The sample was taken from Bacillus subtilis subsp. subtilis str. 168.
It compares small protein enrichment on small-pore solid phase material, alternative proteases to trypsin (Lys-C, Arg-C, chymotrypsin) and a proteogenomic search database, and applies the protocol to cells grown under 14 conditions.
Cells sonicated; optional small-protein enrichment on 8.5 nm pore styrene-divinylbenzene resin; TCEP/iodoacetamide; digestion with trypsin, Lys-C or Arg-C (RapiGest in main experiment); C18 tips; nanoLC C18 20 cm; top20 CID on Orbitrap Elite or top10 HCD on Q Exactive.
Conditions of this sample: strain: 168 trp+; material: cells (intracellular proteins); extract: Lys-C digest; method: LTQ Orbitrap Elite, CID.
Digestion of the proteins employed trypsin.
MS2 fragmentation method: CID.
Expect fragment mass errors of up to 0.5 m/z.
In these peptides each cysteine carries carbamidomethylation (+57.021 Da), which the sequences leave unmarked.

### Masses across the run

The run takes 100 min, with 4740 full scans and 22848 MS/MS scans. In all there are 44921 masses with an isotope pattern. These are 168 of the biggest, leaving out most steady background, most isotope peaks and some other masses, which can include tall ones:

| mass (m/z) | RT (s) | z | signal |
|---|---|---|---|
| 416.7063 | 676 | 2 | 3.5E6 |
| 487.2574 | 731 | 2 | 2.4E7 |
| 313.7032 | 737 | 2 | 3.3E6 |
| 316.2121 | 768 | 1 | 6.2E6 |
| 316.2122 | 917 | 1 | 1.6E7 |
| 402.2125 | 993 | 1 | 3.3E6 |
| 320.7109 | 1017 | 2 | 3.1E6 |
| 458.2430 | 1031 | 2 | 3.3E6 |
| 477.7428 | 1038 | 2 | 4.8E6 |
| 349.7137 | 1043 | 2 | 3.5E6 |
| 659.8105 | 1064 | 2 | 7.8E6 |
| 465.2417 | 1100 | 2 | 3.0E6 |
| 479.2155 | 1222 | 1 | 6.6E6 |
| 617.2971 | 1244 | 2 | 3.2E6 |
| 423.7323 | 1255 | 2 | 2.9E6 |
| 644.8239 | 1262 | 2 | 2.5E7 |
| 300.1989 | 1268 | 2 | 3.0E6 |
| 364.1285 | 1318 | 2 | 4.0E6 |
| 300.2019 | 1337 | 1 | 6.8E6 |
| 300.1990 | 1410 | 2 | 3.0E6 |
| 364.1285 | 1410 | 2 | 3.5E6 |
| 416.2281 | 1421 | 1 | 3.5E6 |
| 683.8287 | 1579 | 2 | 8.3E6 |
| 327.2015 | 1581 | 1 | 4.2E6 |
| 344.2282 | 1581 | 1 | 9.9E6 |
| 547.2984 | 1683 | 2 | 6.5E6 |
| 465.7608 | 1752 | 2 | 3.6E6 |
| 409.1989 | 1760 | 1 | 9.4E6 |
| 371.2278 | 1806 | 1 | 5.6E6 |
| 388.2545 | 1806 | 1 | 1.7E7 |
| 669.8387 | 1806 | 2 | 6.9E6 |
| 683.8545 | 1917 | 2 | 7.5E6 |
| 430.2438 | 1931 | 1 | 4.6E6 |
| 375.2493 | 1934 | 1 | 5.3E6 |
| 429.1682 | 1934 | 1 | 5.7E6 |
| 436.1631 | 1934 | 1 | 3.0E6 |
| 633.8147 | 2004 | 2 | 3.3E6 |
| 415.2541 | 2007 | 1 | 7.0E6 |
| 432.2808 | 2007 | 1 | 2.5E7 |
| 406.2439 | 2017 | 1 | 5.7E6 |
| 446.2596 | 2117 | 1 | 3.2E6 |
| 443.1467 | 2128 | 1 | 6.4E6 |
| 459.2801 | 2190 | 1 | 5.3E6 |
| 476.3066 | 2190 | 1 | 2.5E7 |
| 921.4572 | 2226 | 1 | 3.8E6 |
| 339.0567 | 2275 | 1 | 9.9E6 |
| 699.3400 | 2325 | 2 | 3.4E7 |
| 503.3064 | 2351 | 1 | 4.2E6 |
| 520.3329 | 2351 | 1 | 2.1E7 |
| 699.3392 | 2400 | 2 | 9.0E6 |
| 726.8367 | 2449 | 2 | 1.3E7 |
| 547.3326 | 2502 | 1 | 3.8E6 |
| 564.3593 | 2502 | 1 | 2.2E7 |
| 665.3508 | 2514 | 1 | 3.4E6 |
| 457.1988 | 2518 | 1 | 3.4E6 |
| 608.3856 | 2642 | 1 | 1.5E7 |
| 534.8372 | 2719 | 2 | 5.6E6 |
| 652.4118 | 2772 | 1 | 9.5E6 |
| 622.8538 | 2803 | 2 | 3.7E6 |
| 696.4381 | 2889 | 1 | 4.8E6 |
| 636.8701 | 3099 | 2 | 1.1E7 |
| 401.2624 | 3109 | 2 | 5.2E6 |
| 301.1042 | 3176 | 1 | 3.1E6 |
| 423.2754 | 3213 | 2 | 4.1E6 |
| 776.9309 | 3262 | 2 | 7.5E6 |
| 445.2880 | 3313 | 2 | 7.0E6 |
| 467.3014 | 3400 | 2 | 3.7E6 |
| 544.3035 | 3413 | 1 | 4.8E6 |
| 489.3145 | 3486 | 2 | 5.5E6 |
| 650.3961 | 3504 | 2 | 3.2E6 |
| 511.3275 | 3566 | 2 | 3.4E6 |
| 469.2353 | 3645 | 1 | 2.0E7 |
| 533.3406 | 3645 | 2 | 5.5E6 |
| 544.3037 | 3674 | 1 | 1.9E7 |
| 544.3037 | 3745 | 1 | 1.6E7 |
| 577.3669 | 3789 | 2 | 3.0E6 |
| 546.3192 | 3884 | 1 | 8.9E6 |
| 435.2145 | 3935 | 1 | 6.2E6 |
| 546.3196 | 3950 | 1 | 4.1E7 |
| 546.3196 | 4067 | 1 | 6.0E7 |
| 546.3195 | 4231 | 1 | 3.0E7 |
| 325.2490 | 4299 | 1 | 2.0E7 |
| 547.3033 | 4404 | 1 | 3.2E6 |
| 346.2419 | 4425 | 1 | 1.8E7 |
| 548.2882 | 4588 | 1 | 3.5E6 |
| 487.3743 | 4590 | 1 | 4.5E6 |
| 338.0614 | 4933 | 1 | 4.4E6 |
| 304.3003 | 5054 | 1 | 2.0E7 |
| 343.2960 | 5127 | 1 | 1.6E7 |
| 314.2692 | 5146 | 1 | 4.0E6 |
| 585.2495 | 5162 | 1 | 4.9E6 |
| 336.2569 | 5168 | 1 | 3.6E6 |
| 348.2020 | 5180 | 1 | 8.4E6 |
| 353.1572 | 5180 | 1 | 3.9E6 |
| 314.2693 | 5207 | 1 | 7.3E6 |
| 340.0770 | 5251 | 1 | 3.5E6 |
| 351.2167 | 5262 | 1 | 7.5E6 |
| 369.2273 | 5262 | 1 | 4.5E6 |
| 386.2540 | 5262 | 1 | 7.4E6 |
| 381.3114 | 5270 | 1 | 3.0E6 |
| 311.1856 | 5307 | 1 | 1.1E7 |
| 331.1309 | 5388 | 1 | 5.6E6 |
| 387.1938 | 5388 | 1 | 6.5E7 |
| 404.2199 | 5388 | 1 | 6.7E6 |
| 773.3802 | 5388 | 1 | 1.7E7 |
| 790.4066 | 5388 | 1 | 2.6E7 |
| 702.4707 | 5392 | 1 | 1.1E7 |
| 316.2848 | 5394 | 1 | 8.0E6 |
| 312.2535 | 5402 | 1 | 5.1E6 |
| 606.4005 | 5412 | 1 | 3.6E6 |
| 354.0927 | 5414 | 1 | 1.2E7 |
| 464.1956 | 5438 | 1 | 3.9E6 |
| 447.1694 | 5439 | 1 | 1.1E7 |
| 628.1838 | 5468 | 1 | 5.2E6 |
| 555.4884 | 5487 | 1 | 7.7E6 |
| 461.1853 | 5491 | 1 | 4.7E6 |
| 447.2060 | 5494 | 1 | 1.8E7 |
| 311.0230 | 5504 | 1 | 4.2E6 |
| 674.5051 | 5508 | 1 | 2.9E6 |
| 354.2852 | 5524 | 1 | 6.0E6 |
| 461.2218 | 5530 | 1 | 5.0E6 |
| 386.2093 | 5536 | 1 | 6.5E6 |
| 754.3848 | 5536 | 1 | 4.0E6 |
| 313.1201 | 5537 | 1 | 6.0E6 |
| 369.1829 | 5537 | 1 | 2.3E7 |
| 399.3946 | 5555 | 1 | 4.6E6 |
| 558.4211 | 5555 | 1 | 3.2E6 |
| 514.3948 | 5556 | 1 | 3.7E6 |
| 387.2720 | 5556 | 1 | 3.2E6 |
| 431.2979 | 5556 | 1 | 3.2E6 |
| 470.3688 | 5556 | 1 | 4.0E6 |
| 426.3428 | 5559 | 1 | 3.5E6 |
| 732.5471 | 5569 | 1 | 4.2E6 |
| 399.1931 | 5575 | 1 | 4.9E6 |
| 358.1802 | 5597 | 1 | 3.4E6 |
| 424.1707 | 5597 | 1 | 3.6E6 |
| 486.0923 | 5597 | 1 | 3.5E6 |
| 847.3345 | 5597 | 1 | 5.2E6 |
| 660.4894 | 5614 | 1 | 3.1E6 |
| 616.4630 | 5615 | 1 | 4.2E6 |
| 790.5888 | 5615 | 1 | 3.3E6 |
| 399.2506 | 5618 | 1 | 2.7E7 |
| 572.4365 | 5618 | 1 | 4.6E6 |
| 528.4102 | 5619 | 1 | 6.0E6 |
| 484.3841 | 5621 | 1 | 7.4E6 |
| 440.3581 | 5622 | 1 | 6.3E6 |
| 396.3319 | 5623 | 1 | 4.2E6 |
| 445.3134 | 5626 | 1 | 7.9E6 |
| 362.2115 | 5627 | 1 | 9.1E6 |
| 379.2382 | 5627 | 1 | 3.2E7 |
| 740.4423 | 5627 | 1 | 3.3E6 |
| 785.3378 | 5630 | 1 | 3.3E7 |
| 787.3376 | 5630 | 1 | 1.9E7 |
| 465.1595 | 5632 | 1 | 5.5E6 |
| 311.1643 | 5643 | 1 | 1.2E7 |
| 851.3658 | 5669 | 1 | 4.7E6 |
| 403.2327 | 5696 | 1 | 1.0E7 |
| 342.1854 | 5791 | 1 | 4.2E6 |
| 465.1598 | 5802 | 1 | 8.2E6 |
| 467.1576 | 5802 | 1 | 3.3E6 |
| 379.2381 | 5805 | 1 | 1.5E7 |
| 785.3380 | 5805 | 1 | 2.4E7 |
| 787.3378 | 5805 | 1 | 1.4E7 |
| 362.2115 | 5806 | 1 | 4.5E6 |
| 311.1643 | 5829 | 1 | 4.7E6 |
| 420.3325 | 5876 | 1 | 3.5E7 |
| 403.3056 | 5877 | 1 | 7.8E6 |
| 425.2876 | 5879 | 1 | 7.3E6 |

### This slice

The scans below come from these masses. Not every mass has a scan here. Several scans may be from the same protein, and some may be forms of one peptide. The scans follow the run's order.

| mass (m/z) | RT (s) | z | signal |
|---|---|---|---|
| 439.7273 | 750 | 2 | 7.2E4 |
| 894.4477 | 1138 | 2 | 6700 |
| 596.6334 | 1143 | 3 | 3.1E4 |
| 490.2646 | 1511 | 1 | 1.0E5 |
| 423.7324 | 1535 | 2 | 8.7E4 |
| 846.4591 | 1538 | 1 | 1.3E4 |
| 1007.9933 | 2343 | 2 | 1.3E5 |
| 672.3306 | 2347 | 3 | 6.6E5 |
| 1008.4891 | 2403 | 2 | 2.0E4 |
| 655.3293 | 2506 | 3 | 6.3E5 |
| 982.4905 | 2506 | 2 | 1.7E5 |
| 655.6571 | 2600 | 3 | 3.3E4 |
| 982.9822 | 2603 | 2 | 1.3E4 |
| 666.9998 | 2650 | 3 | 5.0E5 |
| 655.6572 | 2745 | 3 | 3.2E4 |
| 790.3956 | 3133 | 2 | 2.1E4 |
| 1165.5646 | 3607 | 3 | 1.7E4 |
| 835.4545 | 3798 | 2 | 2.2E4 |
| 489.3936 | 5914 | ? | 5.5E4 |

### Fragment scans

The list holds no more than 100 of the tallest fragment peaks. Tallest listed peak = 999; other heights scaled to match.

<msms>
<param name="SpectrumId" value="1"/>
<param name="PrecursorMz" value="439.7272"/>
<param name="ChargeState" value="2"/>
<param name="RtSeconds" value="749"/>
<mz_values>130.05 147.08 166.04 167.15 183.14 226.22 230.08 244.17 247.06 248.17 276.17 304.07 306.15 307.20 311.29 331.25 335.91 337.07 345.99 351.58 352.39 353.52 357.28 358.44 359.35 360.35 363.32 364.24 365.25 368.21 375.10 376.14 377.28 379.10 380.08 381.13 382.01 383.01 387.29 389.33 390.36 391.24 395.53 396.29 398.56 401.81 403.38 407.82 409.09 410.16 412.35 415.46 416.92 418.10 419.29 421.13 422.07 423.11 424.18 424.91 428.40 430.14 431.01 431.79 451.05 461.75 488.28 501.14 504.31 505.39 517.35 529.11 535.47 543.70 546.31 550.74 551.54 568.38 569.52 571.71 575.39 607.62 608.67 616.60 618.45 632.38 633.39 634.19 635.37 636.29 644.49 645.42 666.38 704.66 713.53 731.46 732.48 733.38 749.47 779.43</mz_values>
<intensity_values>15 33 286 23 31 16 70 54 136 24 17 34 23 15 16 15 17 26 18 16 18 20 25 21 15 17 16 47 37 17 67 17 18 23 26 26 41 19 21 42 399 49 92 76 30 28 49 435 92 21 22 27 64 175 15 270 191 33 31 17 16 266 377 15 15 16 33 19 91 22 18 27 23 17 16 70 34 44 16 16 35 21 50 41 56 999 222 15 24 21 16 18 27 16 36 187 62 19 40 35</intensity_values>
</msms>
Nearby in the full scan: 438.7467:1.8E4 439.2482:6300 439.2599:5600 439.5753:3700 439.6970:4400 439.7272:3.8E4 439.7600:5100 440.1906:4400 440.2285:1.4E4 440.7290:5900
Explained peaks: 147.08 -> y1, 244.17 -> y2, 247.06 -> b2, 304.07 -> b3, 375.10 -> b4, 376.14 -> b4 iso1, 390.36 -> y7++, 391.24 -> y3, 431.01 -> parent-H2O++, 488.28 -> b5, 504.31 -> y4, 505.39 -> y4 iso1, 575.39 -> y5, 632.38 -> y6, 633.39 -> y6 iso1, 635.37 -> b6, 779.43 -> y7
Sequence: VM[Oxidation]GAIM[Oxidation]PK (99%)
Source protein: Uncharacterized protein YqeY (yqeY, P54464)

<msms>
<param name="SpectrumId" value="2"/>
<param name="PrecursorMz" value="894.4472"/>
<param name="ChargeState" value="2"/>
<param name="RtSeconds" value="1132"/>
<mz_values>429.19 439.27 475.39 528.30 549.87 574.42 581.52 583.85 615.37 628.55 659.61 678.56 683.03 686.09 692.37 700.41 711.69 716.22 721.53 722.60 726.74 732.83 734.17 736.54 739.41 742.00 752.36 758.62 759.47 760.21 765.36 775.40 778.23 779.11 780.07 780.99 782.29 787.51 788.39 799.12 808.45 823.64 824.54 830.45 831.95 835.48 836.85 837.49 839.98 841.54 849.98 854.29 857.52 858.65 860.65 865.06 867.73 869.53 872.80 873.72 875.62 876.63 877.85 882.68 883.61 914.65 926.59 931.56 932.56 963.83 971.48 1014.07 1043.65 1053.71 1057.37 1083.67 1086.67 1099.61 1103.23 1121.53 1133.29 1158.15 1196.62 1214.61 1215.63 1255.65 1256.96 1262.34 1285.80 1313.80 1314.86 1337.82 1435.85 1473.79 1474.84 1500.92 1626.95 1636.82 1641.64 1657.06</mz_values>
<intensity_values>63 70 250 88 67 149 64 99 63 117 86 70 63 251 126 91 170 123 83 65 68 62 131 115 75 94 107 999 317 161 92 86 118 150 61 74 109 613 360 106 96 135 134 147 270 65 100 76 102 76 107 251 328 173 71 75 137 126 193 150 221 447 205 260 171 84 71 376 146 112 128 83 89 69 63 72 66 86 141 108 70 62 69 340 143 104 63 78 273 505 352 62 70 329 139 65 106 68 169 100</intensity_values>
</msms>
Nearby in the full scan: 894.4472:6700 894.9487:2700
Explained peaks: 475.39 -> y4, 574.42 -> y5, 628.55 -> y11++, 823.64 -> y14++, 857.52 -> y8, 858.65 -> y8 iso1, 931.56 -> b8, 932.56 -> b8 iso1, 971.48 -> y9, 1099.61 -> y10, 1196.62 -> b11-H2O, 1214.61 -> b11, 1215.63 -> b11 iso1, 1255.65 -> y11, 1313.80 -> b12, 1314.86 -> b12 iso1, 1337.82 -> y12-NH3, 1473.79 -> b13, 1474.84 -> b13 iso1, 1500.92 -> y13-NH3
Sequence: AAQYVRQNPGEVCPAK (99%)
Source protein: Alkyl hydroperoxide reductase C (ahpC, P80239)

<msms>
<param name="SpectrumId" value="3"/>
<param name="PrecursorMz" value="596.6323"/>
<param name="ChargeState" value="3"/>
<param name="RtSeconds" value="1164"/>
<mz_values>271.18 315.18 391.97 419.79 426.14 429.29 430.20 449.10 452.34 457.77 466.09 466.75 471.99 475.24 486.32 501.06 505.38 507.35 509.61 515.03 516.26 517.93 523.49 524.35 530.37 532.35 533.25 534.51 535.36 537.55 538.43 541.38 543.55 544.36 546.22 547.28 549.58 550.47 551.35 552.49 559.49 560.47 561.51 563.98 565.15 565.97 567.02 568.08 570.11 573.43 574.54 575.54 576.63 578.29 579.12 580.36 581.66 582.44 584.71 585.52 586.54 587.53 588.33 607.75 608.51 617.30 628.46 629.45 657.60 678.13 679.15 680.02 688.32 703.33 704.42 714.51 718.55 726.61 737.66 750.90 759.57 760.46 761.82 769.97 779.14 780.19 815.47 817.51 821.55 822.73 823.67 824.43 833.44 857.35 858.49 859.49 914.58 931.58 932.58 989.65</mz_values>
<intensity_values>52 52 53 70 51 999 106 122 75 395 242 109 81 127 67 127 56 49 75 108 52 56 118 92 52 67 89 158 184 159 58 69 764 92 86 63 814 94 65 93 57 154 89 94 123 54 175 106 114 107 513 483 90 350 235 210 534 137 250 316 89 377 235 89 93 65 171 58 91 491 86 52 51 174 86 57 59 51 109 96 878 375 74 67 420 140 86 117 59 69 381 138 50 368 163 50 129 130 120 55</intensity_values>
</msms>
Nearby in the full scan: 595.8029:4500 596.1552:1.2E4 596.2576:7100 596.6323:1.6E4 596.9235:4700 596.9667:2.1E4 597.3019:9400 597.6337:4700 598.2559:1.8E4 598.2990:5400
The same neutral mass as scan 2, at another charge. The peaks in common include scan 2's b8, y4, y5, y8, y11++ and y14++.
Explained peaks: 271.18 -> b3, 315.18 -> y3, 429.29 -> y8++, 475.24 -> y4, 486.32 -> y9++, 515.03 -> b9++, 533.25 -> b5, 543.55 -> b10++, 549.58 -> y14+++, 574.54 -> y5, 607.75 -> b11++, 628.46 -> y11++, 657.60 -> b12++, 678.13 -> y12++, 703.33 -> y6, 704.42 -> y6 iso1, 737.66 -> b13++, 759.57 -> y13++, 817.51 -> b7, 821.55 -> b15++, 823.67 -> y14++, 857.35 -> y8, 858.49 -> y8 iso1, 931.58 -> b8
Sequence: AAQYVRQNPGEVCPAK (99%)
Source protein: Alkyl hydroperoxide reductase C (ahpC, P80239)

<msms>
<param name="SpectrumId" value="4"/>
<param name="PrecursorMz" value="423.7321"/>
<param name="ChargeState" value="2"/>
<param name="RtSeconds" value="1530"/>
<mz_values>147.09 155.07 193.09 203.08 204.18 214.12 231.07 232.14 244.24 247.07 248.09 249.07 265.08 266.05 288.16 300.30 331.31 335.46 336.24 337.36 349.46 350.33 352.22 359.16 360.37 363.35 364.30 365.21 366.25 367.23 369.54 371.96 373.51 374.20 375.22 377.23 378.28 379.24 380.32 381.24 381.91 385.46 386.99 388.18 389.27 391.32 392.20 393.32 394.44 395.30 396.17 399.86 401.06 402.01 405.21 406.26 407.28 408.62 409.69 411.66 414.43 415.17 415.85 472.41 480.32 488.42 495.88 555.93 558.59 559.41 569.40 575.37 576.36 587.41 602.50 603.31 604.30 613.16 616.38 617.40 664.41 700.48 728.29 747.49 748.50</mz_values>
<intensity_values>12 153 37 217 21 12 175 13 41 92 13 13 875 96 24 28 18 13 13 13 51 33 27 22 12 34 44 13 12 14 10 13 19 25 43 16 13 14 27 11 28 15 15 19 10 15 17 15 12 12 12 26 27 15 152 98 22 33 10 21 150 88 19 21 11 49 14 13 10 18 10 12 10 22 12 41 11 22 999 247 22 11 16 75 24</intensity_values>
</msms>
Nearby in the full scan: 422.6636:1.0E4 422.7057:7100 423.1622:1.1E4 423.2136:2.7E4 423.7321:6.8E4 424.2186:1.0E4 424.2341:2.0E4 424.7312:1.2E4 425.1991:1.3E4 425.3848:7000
Compared with scan 1, this peptide measures about 31.99 Da lighter. The peaks in common include that scan's y2. Moved by the same mass, divided by the ion's charge: scan 1's b6 to 603.31, y7 to 747.49, y7++ to 374.20.
Explained peaks: 203.08 -> a2, 231.07 -> b2, 244.24 -> y2, 288.16 -> b3, 359.16 -> b4, 374.20 -> y7++, 375.22 -> y3, 472.41 -> b5, 488.42 -> y4, 603.31 -> b6, 604.30 -> b6 iso1, 616.38 -> y6, 617.40 -> y6 iso1, 747.49 -> y7, 748.50 -> y7 iso1
Sequence: VMGAIMPK (99%)
Source protein: Uncharacterized protein YqeY (yqeY, P54464)

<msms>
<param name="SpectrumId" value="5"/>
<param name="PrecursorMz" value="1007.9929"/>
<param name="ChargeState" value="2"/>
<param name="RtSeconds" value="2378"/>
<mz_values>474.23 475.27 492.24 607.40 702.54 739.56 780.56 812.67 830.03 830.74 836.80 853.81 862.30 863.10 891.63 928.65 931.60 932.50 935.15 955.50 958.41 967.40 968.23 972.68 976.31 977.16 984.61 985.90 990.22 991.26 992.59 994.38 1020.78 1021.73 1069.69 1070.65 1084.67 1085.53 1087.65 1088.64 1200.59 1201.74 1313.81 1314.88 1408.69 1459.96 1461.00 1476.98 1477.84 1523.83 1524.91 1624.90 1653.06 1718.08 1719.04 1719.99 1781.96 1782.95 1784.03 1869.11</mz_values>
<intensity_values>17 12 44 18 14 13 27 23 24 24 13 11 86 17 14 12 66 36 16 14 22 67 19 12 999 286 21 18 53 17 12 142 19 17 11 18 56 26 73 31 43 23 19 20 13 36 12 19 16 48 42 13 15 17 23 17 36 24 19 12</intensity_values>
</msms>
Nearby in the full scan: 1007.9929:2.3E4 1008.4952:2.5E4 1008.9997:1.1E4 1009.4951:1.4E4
Explained peaks: 492.24 -> y4, 607.40 -> y5, 812.67 -> y13++, 862.30 -> y14++, 931.60 -> y8, 932.50 -> y8 iso1, 1084.67 -> b8, 1085.53 -> b8 iso1, 1087.65 -> y9, 1088.64 -> y9 iso1, 1200.59 -> y10, 1201.74 -> y10 iso1, 1459.96 -> y12-NH3, 1461.00 -> y12-NH3 iso1, 1523.83 -> b12, 1524.91 -> b12 iso1, 1781.96 -> b14, 1782.95 -> b14 iso1
Sequence: YEVM[Oxidation]YIIRPNIDEESK (99%)
Source protein: Small ribosomal subunit protein bS6 (rpsF, P21468)

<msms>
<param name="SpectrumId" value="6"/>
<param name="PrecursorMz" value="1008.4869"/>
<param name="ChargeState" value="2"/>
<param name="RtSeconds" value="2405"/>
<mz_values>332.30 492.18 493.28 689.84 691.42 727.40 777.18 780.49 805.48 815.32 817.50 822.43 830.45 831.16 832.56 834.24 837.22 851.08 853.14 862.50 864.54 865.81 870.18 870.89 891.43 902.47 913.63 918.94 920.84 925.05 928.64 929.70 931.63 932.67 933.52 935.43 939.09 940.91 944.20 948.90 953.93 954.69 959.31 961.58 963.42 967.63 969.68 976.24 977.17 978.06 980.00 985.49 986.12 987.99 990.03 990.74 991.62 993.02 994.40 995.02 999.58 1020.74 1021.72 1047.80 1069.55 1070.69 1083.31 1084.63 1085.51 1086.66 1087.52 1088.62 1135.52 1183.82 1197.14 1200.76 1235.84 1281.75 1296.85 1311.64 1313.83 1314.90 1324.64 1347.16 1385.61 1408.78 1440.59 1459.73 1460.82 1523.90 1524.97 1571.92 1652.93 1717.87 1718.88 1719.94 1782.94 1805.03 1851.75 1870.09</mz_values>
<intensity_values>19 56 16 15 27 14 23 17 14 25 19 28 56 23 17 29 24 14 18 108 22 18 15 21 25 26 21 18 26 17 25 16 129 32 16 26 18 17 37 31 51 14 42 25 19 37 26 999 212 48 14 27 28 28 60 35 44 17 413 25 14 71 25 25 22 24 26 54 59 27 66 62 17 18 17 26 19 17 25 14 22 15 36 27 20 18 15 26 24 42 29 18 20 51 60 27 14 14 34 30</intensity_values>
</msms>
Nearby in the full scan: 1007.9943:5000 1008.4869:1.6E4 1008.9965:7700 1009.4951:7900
Explained peaks: 492.18 -> y4, 493.28 -> y4 iso1, 815.32 -> b6, 834.24 -> y7, 928.64 -> b7, 929.70 -> b7 iso1, 931.63 -> y8, 932.67 -> y8 iso1, 1069.55 -> y9-H2O, 1084.63 -> b8, 1087.52 -> y9, 1200.76 -> y10, 1296.85 -> y11-NH3, 1313.83 -> y11, 1314.90 -> y11 iso1, 1459.73 -> y12-NH3, 1460.82 -> y12-NH3 iso1, 1523.90 -> b12, 1524.97 -> b12 iso1, 1652.93 -> b13
Sequence: YEVM[Oxidation]YIIRPNIDEESK picked at isotope +1 (25%)
Source protein: Small ribosomal subunit protein bS6 (rpsF, P21468), if the peptide is right

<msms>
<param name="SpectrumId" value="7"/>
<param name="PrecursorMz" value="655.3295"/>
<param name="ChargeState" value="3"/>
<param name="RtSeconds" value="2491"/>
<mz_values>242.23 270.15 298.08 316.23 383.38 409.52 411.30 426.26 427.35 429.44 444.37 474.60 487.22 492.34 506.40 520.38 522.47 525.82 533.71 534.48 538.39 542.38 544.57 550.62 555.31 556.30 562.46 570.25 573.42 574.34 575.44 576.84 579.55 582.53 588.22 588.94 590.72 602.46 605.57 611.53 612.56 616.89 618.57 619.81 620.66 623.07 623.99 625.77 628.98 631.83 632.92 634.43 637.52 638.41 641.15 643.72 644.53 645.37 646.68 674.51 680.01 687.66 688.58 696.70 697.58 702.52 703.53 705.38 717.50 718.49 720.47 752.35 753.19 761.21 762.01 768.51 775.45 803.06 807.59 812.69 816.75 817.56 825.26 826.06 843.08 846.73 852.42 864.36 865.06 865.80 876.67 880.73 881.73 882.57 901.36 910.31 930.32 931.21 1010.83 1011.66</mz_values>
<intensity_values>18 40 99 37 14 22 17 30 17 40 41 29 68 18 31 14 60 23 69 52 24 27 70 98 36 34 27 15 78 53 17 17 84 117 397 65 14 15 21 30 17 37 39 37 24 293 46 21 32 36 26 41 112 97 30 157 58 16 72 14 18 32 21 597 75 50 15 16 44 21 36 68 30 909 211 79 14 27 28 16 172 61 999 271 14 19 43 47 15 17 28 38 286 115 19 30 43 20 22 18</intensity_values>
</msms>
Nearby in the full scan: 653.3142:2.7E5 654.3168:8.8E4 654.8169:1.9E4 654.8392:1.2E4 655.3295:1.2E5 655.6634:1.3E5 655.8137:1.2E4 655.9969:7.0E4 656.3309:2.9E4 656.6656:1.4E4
Explained peaks: 298.08 -> b3-H2O, 316.23 -> b3, 550.62 -> y14+++, 579.55 -> y10++, 588.22 -> y15+++, 623.07 -> y11++ or b11-H2O++, 696.70 -> y12++, 720.47 -> b6, 761.21 -> y13++, 825.26 -> y14++, 881.73 -> y15++
Sequence: DSLQEFSNANRLDLVDK (99%)
Source protein: Uncharacterized protein YqeY (yqeY, P54464)

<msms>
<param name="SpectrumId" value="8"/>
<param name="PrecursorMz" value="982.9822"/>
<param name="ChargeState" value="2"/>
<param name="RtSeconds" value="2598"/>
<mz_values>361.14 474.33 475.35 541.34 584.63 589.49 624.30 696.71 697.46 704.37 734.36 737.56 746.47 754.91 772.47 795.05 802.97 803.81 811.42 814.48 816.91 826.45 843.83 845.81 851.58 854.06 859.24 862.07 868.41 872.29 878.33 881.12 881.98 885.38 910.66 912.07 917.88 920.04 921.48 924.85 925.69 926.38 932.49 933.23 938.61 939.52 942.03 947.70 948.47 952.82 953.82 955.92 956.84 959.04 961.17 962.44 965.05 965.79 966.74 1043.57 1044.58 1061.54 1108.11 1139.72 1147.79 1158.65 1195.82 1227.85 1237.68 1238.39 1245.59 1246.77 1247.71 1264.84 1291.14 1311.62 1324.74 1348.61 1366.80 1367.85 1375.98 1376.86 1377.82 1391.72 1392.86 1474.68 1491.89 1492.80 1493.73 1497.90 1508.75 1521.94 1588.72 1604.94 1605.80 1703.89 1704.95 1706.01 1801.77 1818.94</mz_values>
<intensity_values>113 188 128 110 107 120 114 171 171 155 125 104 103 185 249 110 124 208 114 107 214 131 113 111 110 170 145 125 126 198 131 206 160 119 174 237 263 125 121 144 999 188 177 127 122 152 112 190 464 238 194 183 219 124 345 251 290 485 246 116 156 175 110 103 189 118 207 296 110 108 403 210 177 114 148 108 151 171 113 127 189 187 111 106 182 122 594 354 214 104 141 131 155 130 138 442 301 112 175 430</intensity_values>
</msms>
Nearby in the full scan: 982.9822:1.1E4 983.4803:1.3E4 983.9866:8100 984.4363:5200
Explained peaks: 361.14 -> y3, 474.33 -> y4, 589.49 -> y5, 921.48 -> b8, 925.69 -> y16++, 1044.58 -> y9, 1158.65 -> y10, 1245.59 -> y11, 1246.77 -> y11 iso1, 1392.86 -> y12, 1474.68 -> b13-NH3, 1491.89 -> b13, 1492.80 -> b13 iso1, 1521.94 -> y13, 1604.94 -> b14, 1605.80 -> b14 iso1, 1703.89 -> b15, 1704.95 -> b15 iso1, 1818.94 -> b16
Sequence: DSLQEFSNAN[Deamidated]RLDLVDK (40%); DSLQEFSN[Deamidated]ANRLDLVDK (40%)
Source protein: Uncharacterized protein YqeY (yqeY, P54464)

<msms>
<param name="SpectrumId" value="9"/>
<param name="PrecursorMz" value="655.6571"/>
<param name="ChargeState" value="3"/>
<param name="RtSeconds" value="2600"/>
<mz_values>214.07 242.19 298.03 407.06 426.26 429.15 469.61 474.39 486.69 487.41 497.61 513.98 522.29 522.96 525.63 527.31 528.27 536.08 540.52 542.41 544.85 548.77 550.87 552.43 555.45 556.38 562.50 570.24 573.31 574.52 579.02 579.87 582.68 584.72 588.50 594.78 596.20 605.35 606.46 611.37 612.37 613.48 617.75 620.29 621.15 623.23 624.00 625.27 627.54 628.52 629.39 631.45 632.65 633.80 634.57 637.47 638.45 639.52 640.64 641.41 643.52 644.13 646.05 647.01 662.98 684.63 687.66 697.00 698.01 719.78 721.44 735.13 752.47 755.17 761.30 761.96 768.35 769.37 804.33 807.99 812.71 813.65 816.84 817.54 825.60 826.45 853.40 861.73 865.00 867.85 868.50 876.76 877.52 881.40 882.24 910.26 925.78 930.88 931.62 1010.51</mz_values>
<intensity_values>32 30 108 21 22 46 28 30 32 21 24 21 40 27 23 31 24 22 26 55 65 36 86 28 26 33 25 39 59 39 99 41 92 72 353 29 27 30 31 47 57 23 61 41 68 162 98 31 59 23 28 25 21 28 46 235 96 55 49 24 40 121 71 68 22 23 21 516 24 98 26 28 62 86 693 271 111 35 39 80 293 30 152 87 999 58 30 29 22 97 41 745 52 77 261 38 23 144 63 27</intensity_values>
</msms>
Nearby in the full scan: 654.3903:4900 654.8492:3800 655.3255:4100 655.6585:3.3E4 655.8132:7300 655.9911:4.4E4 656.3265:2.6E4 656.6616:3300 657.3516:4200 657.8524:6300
Relative to scan 7, the neutral mass is about 0.98 Da heavier. The peaks in common include that scan's y12++, y13++, y14++, y14+++ and y15+++.
Explained peaks: 298.03 -> b3-H2O, 474.39 -> y4, 550.87 -> y14+++, 573.31 -> b5, 588.50 -> y15+++, 623.23 -> y11++ or b11-H2O++, 697.00 -> y12++, 761.30 -> y13++, 825.60 -> y14++, 882.24 -> y15++
Sequence: DSLQEFSN[Deamidated]ANRLDLVDK (75%); DSLQEFSNAN[Deamidated]RLDLVDK (20%)
Source protein: Uncharacterized protein YqeY (yqeY, P54464)

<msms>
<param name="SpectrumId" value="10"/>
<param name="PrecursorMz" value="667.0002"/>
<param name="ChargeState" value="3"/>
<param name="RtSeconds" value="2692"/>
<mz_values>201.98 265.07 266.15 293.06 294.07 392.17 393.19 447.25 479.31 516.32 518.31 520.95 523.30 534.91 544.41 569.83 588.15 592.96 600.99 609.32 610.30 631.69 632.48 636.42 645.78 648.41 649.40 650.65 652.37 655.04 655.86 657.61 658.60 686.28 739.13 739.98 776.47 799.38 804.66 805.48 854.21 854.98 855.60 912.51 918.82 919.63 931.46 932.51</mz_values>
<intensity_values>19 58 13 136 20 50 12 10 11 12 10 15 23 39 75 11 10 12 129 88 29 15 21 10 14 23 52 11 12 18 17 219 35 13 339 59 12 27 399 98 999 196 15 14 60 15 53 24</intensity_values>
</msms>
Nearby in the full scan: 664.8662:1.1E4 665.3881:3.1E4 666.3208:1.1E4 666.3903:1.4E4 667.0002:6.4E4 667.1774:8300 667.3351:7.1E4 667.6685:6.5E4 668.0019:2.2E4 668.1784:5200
Against scan 5, this peptide measures about 15.99 Da lighter. The peaks in common include scan 5's y8. Moved by the same mass, divided by the ion's charge: scan 5's y13++ to 804.66, y14++ to 854.21.
Explained peaks: 265.07 -> a2, 293.06 -> b2, 392.17 -> b3, 393.19 -> b3 iso1, 523.30 -> b4, 534.91 -> b8++, 544.41 -> y9++, 600.99 -> y10++, 648.41 -> y11-H2O++, 657.61 -> y11++, 739.13 -> y12++, 799.38 -> b6, 804.66 -> y13++, 854.21 -> y14++, 931.46 -> y8, 932.51 -> y8 iso1
Sequence: YEVMYIIRPNIDEESK (99%)
Source protein: Small ribosomal subunit protein bS6 (rpsF, P21468)

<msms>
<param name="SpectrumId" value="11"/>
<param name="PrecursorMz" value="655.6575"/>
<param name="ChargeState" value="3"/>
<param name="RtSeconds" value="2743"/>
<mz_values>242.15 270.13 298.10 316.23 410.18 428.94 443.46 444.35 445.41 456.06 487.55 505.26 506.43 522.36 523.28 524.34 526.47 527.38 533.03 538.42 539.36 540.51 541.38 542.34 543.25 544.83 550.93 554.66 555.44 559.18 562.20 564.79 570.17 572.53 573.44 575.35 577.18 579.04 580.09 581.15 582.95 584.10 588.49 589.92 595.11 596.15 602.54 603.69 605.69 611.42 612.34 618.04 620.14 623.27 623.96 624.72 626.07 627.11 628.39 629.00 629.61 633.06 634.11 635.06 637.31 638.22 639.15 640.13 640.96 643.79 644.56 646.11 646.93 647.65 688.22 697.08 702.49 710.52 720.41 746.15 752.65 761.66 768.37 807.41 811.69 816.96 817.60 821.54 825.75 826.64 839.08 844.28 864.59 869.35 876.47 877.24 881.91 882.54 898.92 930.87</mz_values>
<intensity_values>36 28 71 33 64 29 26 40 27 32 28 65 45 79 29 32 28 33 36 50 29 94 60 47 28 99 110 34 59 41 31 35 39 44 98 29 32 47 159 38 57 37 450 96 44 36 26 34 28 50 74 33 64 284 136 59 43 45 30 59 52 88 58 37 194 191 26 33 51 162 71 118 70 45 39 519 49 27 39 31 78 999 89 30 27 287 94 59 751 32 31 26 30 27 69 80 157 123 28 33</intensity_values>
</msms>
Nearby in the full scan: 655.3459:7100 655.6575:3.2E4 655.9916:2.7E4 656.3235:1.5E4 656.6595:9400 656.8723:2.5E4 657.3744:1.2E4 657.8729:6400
Relative to scan 7, this peptide measures about 0.98 Da heavier. Recurring here: that scan's b3, b6, y12++, y13++, y14++, y14+++, y15++ and y15+++.
Explained peaks: 316.23 -> b3, 550.93 -> y14+++, 573.44 -> b5, 580.09 -> y10++, 588.49 -> y15+++, 623.27 -> y11++ or b11-H2O++, 697.08 -> y12++, 720.41 -> b6, 761.66 -> y13++, 807.41 -> b7, 825.75 -> y14++, 881.91 -> y15++
Sequence: DSLQEFSN[Deamidated]ANRLDLVDK (65%); DSLQEFSNAN[Deamidated]RLDLVDK (25%)
Source protein: Uncharacterized protein YqeY (yqeY, P54464)

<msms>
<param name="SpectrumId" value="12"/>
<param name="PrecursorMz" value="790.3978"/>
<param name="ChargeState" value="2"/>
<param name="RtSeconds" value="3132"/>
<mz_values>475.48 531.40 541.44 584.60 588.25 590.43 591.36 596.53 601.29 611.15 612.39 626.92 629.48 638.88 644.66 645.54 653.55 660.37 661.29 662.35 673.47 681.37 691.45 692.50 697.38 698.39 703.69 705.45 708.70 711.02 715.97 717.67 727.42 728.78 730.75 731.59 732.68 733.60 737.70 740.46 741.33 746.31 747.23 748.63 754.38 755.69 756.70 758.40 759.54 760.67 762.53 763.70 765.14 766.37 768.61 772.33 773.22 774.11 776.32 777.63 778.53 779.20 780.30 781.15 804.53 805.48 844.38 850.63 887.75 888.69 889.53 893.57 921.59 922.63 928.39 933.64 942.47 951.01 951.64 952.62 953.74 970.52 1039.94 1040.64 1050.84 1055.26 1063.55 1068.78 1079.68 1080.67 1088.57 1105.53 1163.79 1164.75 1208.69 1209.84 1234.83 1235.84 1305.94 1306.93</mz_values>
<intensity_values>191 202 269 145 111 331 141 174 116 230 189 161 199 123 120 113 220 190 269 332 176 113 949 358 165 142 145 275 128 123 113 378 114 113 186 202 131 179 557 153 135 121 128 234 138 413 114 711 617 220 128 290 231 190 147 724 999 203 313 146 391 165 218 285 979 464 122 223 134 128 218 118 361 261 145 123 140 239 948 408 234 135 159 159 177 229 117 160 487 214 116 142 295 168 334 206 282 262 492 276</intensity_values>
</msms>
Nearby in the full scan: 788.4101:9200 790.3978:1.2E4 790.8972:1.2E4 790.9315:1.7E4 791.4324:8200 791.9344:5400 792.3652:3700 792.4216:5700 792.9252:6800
Explained peaks: -
Sequence: no reliable match

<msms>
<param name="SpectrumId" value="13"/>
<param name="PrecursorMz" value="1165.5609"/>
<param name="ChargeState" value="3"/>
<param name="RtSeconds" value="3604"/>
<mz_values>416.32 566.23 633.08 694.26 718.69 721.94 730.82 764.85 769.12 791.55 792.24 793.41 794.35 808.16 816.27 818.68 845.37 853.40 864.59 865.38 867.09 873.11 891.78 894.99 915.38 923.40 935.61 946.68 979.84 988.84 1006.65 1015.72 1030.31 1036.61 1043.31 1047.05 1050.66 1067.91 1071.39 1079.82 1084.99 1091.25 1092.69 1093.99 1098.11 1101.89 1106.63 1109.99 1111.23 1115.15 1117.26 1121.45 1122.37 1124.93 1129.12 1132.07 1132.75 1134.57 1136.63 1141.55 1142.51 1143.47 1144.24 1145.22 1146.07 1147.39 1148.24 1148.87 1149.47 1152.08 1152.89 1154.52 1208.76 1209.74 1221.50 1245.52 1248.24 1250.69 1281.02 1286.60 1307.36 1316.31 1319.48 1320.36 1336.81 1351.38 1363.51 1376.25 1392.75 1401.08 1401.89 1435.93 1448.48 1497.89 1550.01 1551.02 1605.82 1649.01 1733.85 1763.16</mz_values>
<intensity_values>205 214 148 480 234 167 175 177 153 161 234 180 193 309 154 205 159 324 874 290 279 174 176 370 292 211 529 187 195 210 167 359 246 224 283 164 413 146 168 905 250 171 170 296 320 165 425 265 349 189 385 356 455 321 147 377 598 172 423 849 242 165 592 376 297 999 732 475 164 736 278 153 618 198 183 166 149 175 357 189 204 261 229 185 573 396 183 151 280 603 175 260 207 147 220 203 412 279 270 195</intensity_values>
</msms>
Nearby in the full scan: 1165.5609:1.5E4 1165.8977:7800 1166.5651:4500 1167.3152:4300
Explained peaks: 566.23 -> y4, 694.26 -> y5, 718.69 -> y13++, 721.94 -> b12++, 791.55 -> a7, 864.59 -> y7, 935.61 -> y8, 1006.65 -> y9, 1071.39 -> b18-H2O++, 1121.45 -> y10, 1129.12 -> y20++, 1144.24 -> b19++, 1208.76 -> y11, 1209.74 -> y11 iso1, 1245.52 -> b21++, 1281.02 -> b22++, 1307.36 -> b23-H2O++, 1316.31 -> b23++, 1336.81 -> y12, 1401.08 -> b25++, 1435.93 -> y13, 1550.01 -> y14, 1551.02 -> y14 iso1, 1605.82 -> b13, 1649.01 -> y15, 1733.85 -> b14
Sequence: LAYEINDFR[Deamidated]DGFYQIVNVQSDAAAVQEFDR (85%); LAYEINDFRDGFYQIVNVQSDAAAVQEFDR picked at isotope +1 (5%); LAYEIN[Deamidated]DFRDGFYQIVNVQSDAAAVQEFDR (5%)
Source protein: Small ribosomal subunit protein bS6 (rpsF, P21468)

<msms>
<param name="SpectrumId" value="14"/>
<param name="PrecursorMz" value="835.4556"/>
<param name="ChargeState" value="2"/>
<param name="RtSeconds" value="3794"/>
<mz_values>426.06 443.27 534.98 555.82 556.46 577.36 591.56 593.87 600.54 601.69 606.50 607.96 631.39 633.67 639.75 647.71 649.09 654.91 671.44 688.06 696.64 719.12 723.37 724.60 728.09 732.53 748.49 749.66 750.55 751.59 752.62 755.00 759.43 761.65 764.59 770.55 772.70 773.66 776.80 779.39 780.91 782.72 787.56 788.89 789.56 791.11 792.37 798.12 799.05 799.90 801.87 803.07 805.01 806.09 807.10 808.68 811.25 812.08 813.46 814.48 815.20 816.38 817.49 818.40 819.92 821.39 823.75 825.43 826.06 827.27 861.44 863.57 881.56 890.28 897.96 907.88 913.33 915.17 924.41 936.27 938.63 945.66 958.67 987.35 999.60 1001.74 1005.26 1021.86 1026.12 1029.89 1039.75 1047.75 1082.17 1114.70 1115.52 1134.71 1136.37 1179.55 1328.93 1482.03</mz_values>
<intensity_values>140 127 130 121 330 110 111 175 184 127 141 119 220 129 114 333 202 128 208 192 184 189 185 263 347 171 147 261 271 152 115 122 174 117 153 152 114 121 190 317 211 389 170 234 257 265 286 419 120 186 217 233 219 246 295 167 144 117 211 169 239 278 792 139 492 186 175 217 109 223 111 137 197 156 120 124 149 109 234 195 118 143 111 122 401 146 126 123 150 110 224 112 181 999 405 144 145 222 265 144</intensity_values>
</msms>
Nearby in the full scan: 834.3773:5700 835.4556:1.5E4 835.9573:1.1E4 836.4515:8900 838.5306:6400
Explained peaks: 443.27 -> b4, 556.46 -> b5, 631.39 -> y6, 671.44 -> b6, 732.53 -> y7, 750.55 -> b7-H2O, 751.59 -> b7-H2O iso1, 789.56 -> y8, 863.57 -> b8-H2O, 881.56 -> b8, 938.63 -> b9, 999.60 -> y10, 1039.75 -> b10, 1114.70 -> y11, 1115.52 -> y11 iso1, 1134.71 -> b11-H2O, 1328.93 -> y13
Sequence: IDITIDPIGTLSNQIG (99%)
Source protein: Oxaloacetate tautomerase YisK (yisK, O06724)

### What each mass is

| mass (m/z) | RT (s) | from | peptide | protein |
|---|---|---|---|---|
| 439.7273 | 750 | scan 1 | VM[Oxidation]GAIM[Oxidation]PK | yqeY |
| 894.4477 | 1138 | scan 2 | AAQYVRQNPGEVCPAK | ahpC |
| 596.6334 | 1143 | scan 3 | AAQYVRQNPGEVCPAK | ahpC |
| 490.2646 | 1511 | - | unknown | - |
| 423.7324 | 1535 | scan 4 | VMGAIMPK | yqeY |
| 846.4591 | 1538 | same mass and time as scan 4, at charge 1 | VMGAIMPK | yqeY |
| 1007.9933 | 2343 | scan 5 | YEVM[Oxidation]YIIRPNIDEESK | rpsF |
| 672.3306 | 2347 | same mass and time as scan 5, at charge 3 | YEVM[Oxidation]YIIRPNIDEESK | rpsF |
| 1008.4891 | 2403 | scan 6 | YEVM[Oxidation]YIIRPNIDEESK picked at isotope +1 (only a guess) | rpsF, if the peptide is right |
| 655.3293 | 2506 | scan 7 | DSLQEFSNANRLDLVDK | yqeY |
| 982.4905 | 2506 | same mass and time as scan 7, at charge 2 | DSLQEFSNANRLDLVDK | yqeY |
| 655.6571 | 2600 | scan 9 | DSLQEFSN[Deamidated]ANRLDLVDK (site uncertain) | yqeY |
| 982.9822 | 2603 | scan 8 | DSLQEFSNAN[Deamidated]RLDLVDK (site uncertain) | yqeY |
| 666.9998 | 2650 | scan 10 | YEVMYIIRPNIDEESK | rpsF |
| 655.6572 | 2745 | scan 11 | DSLQEFSN[Deamidated]ANRLDLVDK (site uncertain) | yqeY |
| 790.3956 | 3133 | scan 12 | unknown | - |
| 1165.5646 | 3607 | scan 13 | LAYEINDFR[Deamidated]DGFYQIVNVQSDAAAVQEFDR (modification uncertain) | rpsF |
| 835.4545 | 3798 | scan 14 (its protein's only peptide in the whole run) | IDITIDPIGTLSNQIG | yisK (rests on one peptide) |
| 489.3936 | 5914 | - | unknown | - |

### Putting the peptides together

- Scans 1, 4, 7, 8, 9 and 11: 2 peptides of Uncharacterized protein YqeY (yqeY, P54464). These scans cover residues 63-79 and 122-129 of its 148 residues.
- Scans 5, 10 and 13: 2 peptides of Small ribosomal subunit protein bS6 (rpsF, P21468). These scans cover residues 4-19 and 48-77 of its 95 residues. Scan 6 may belong here too.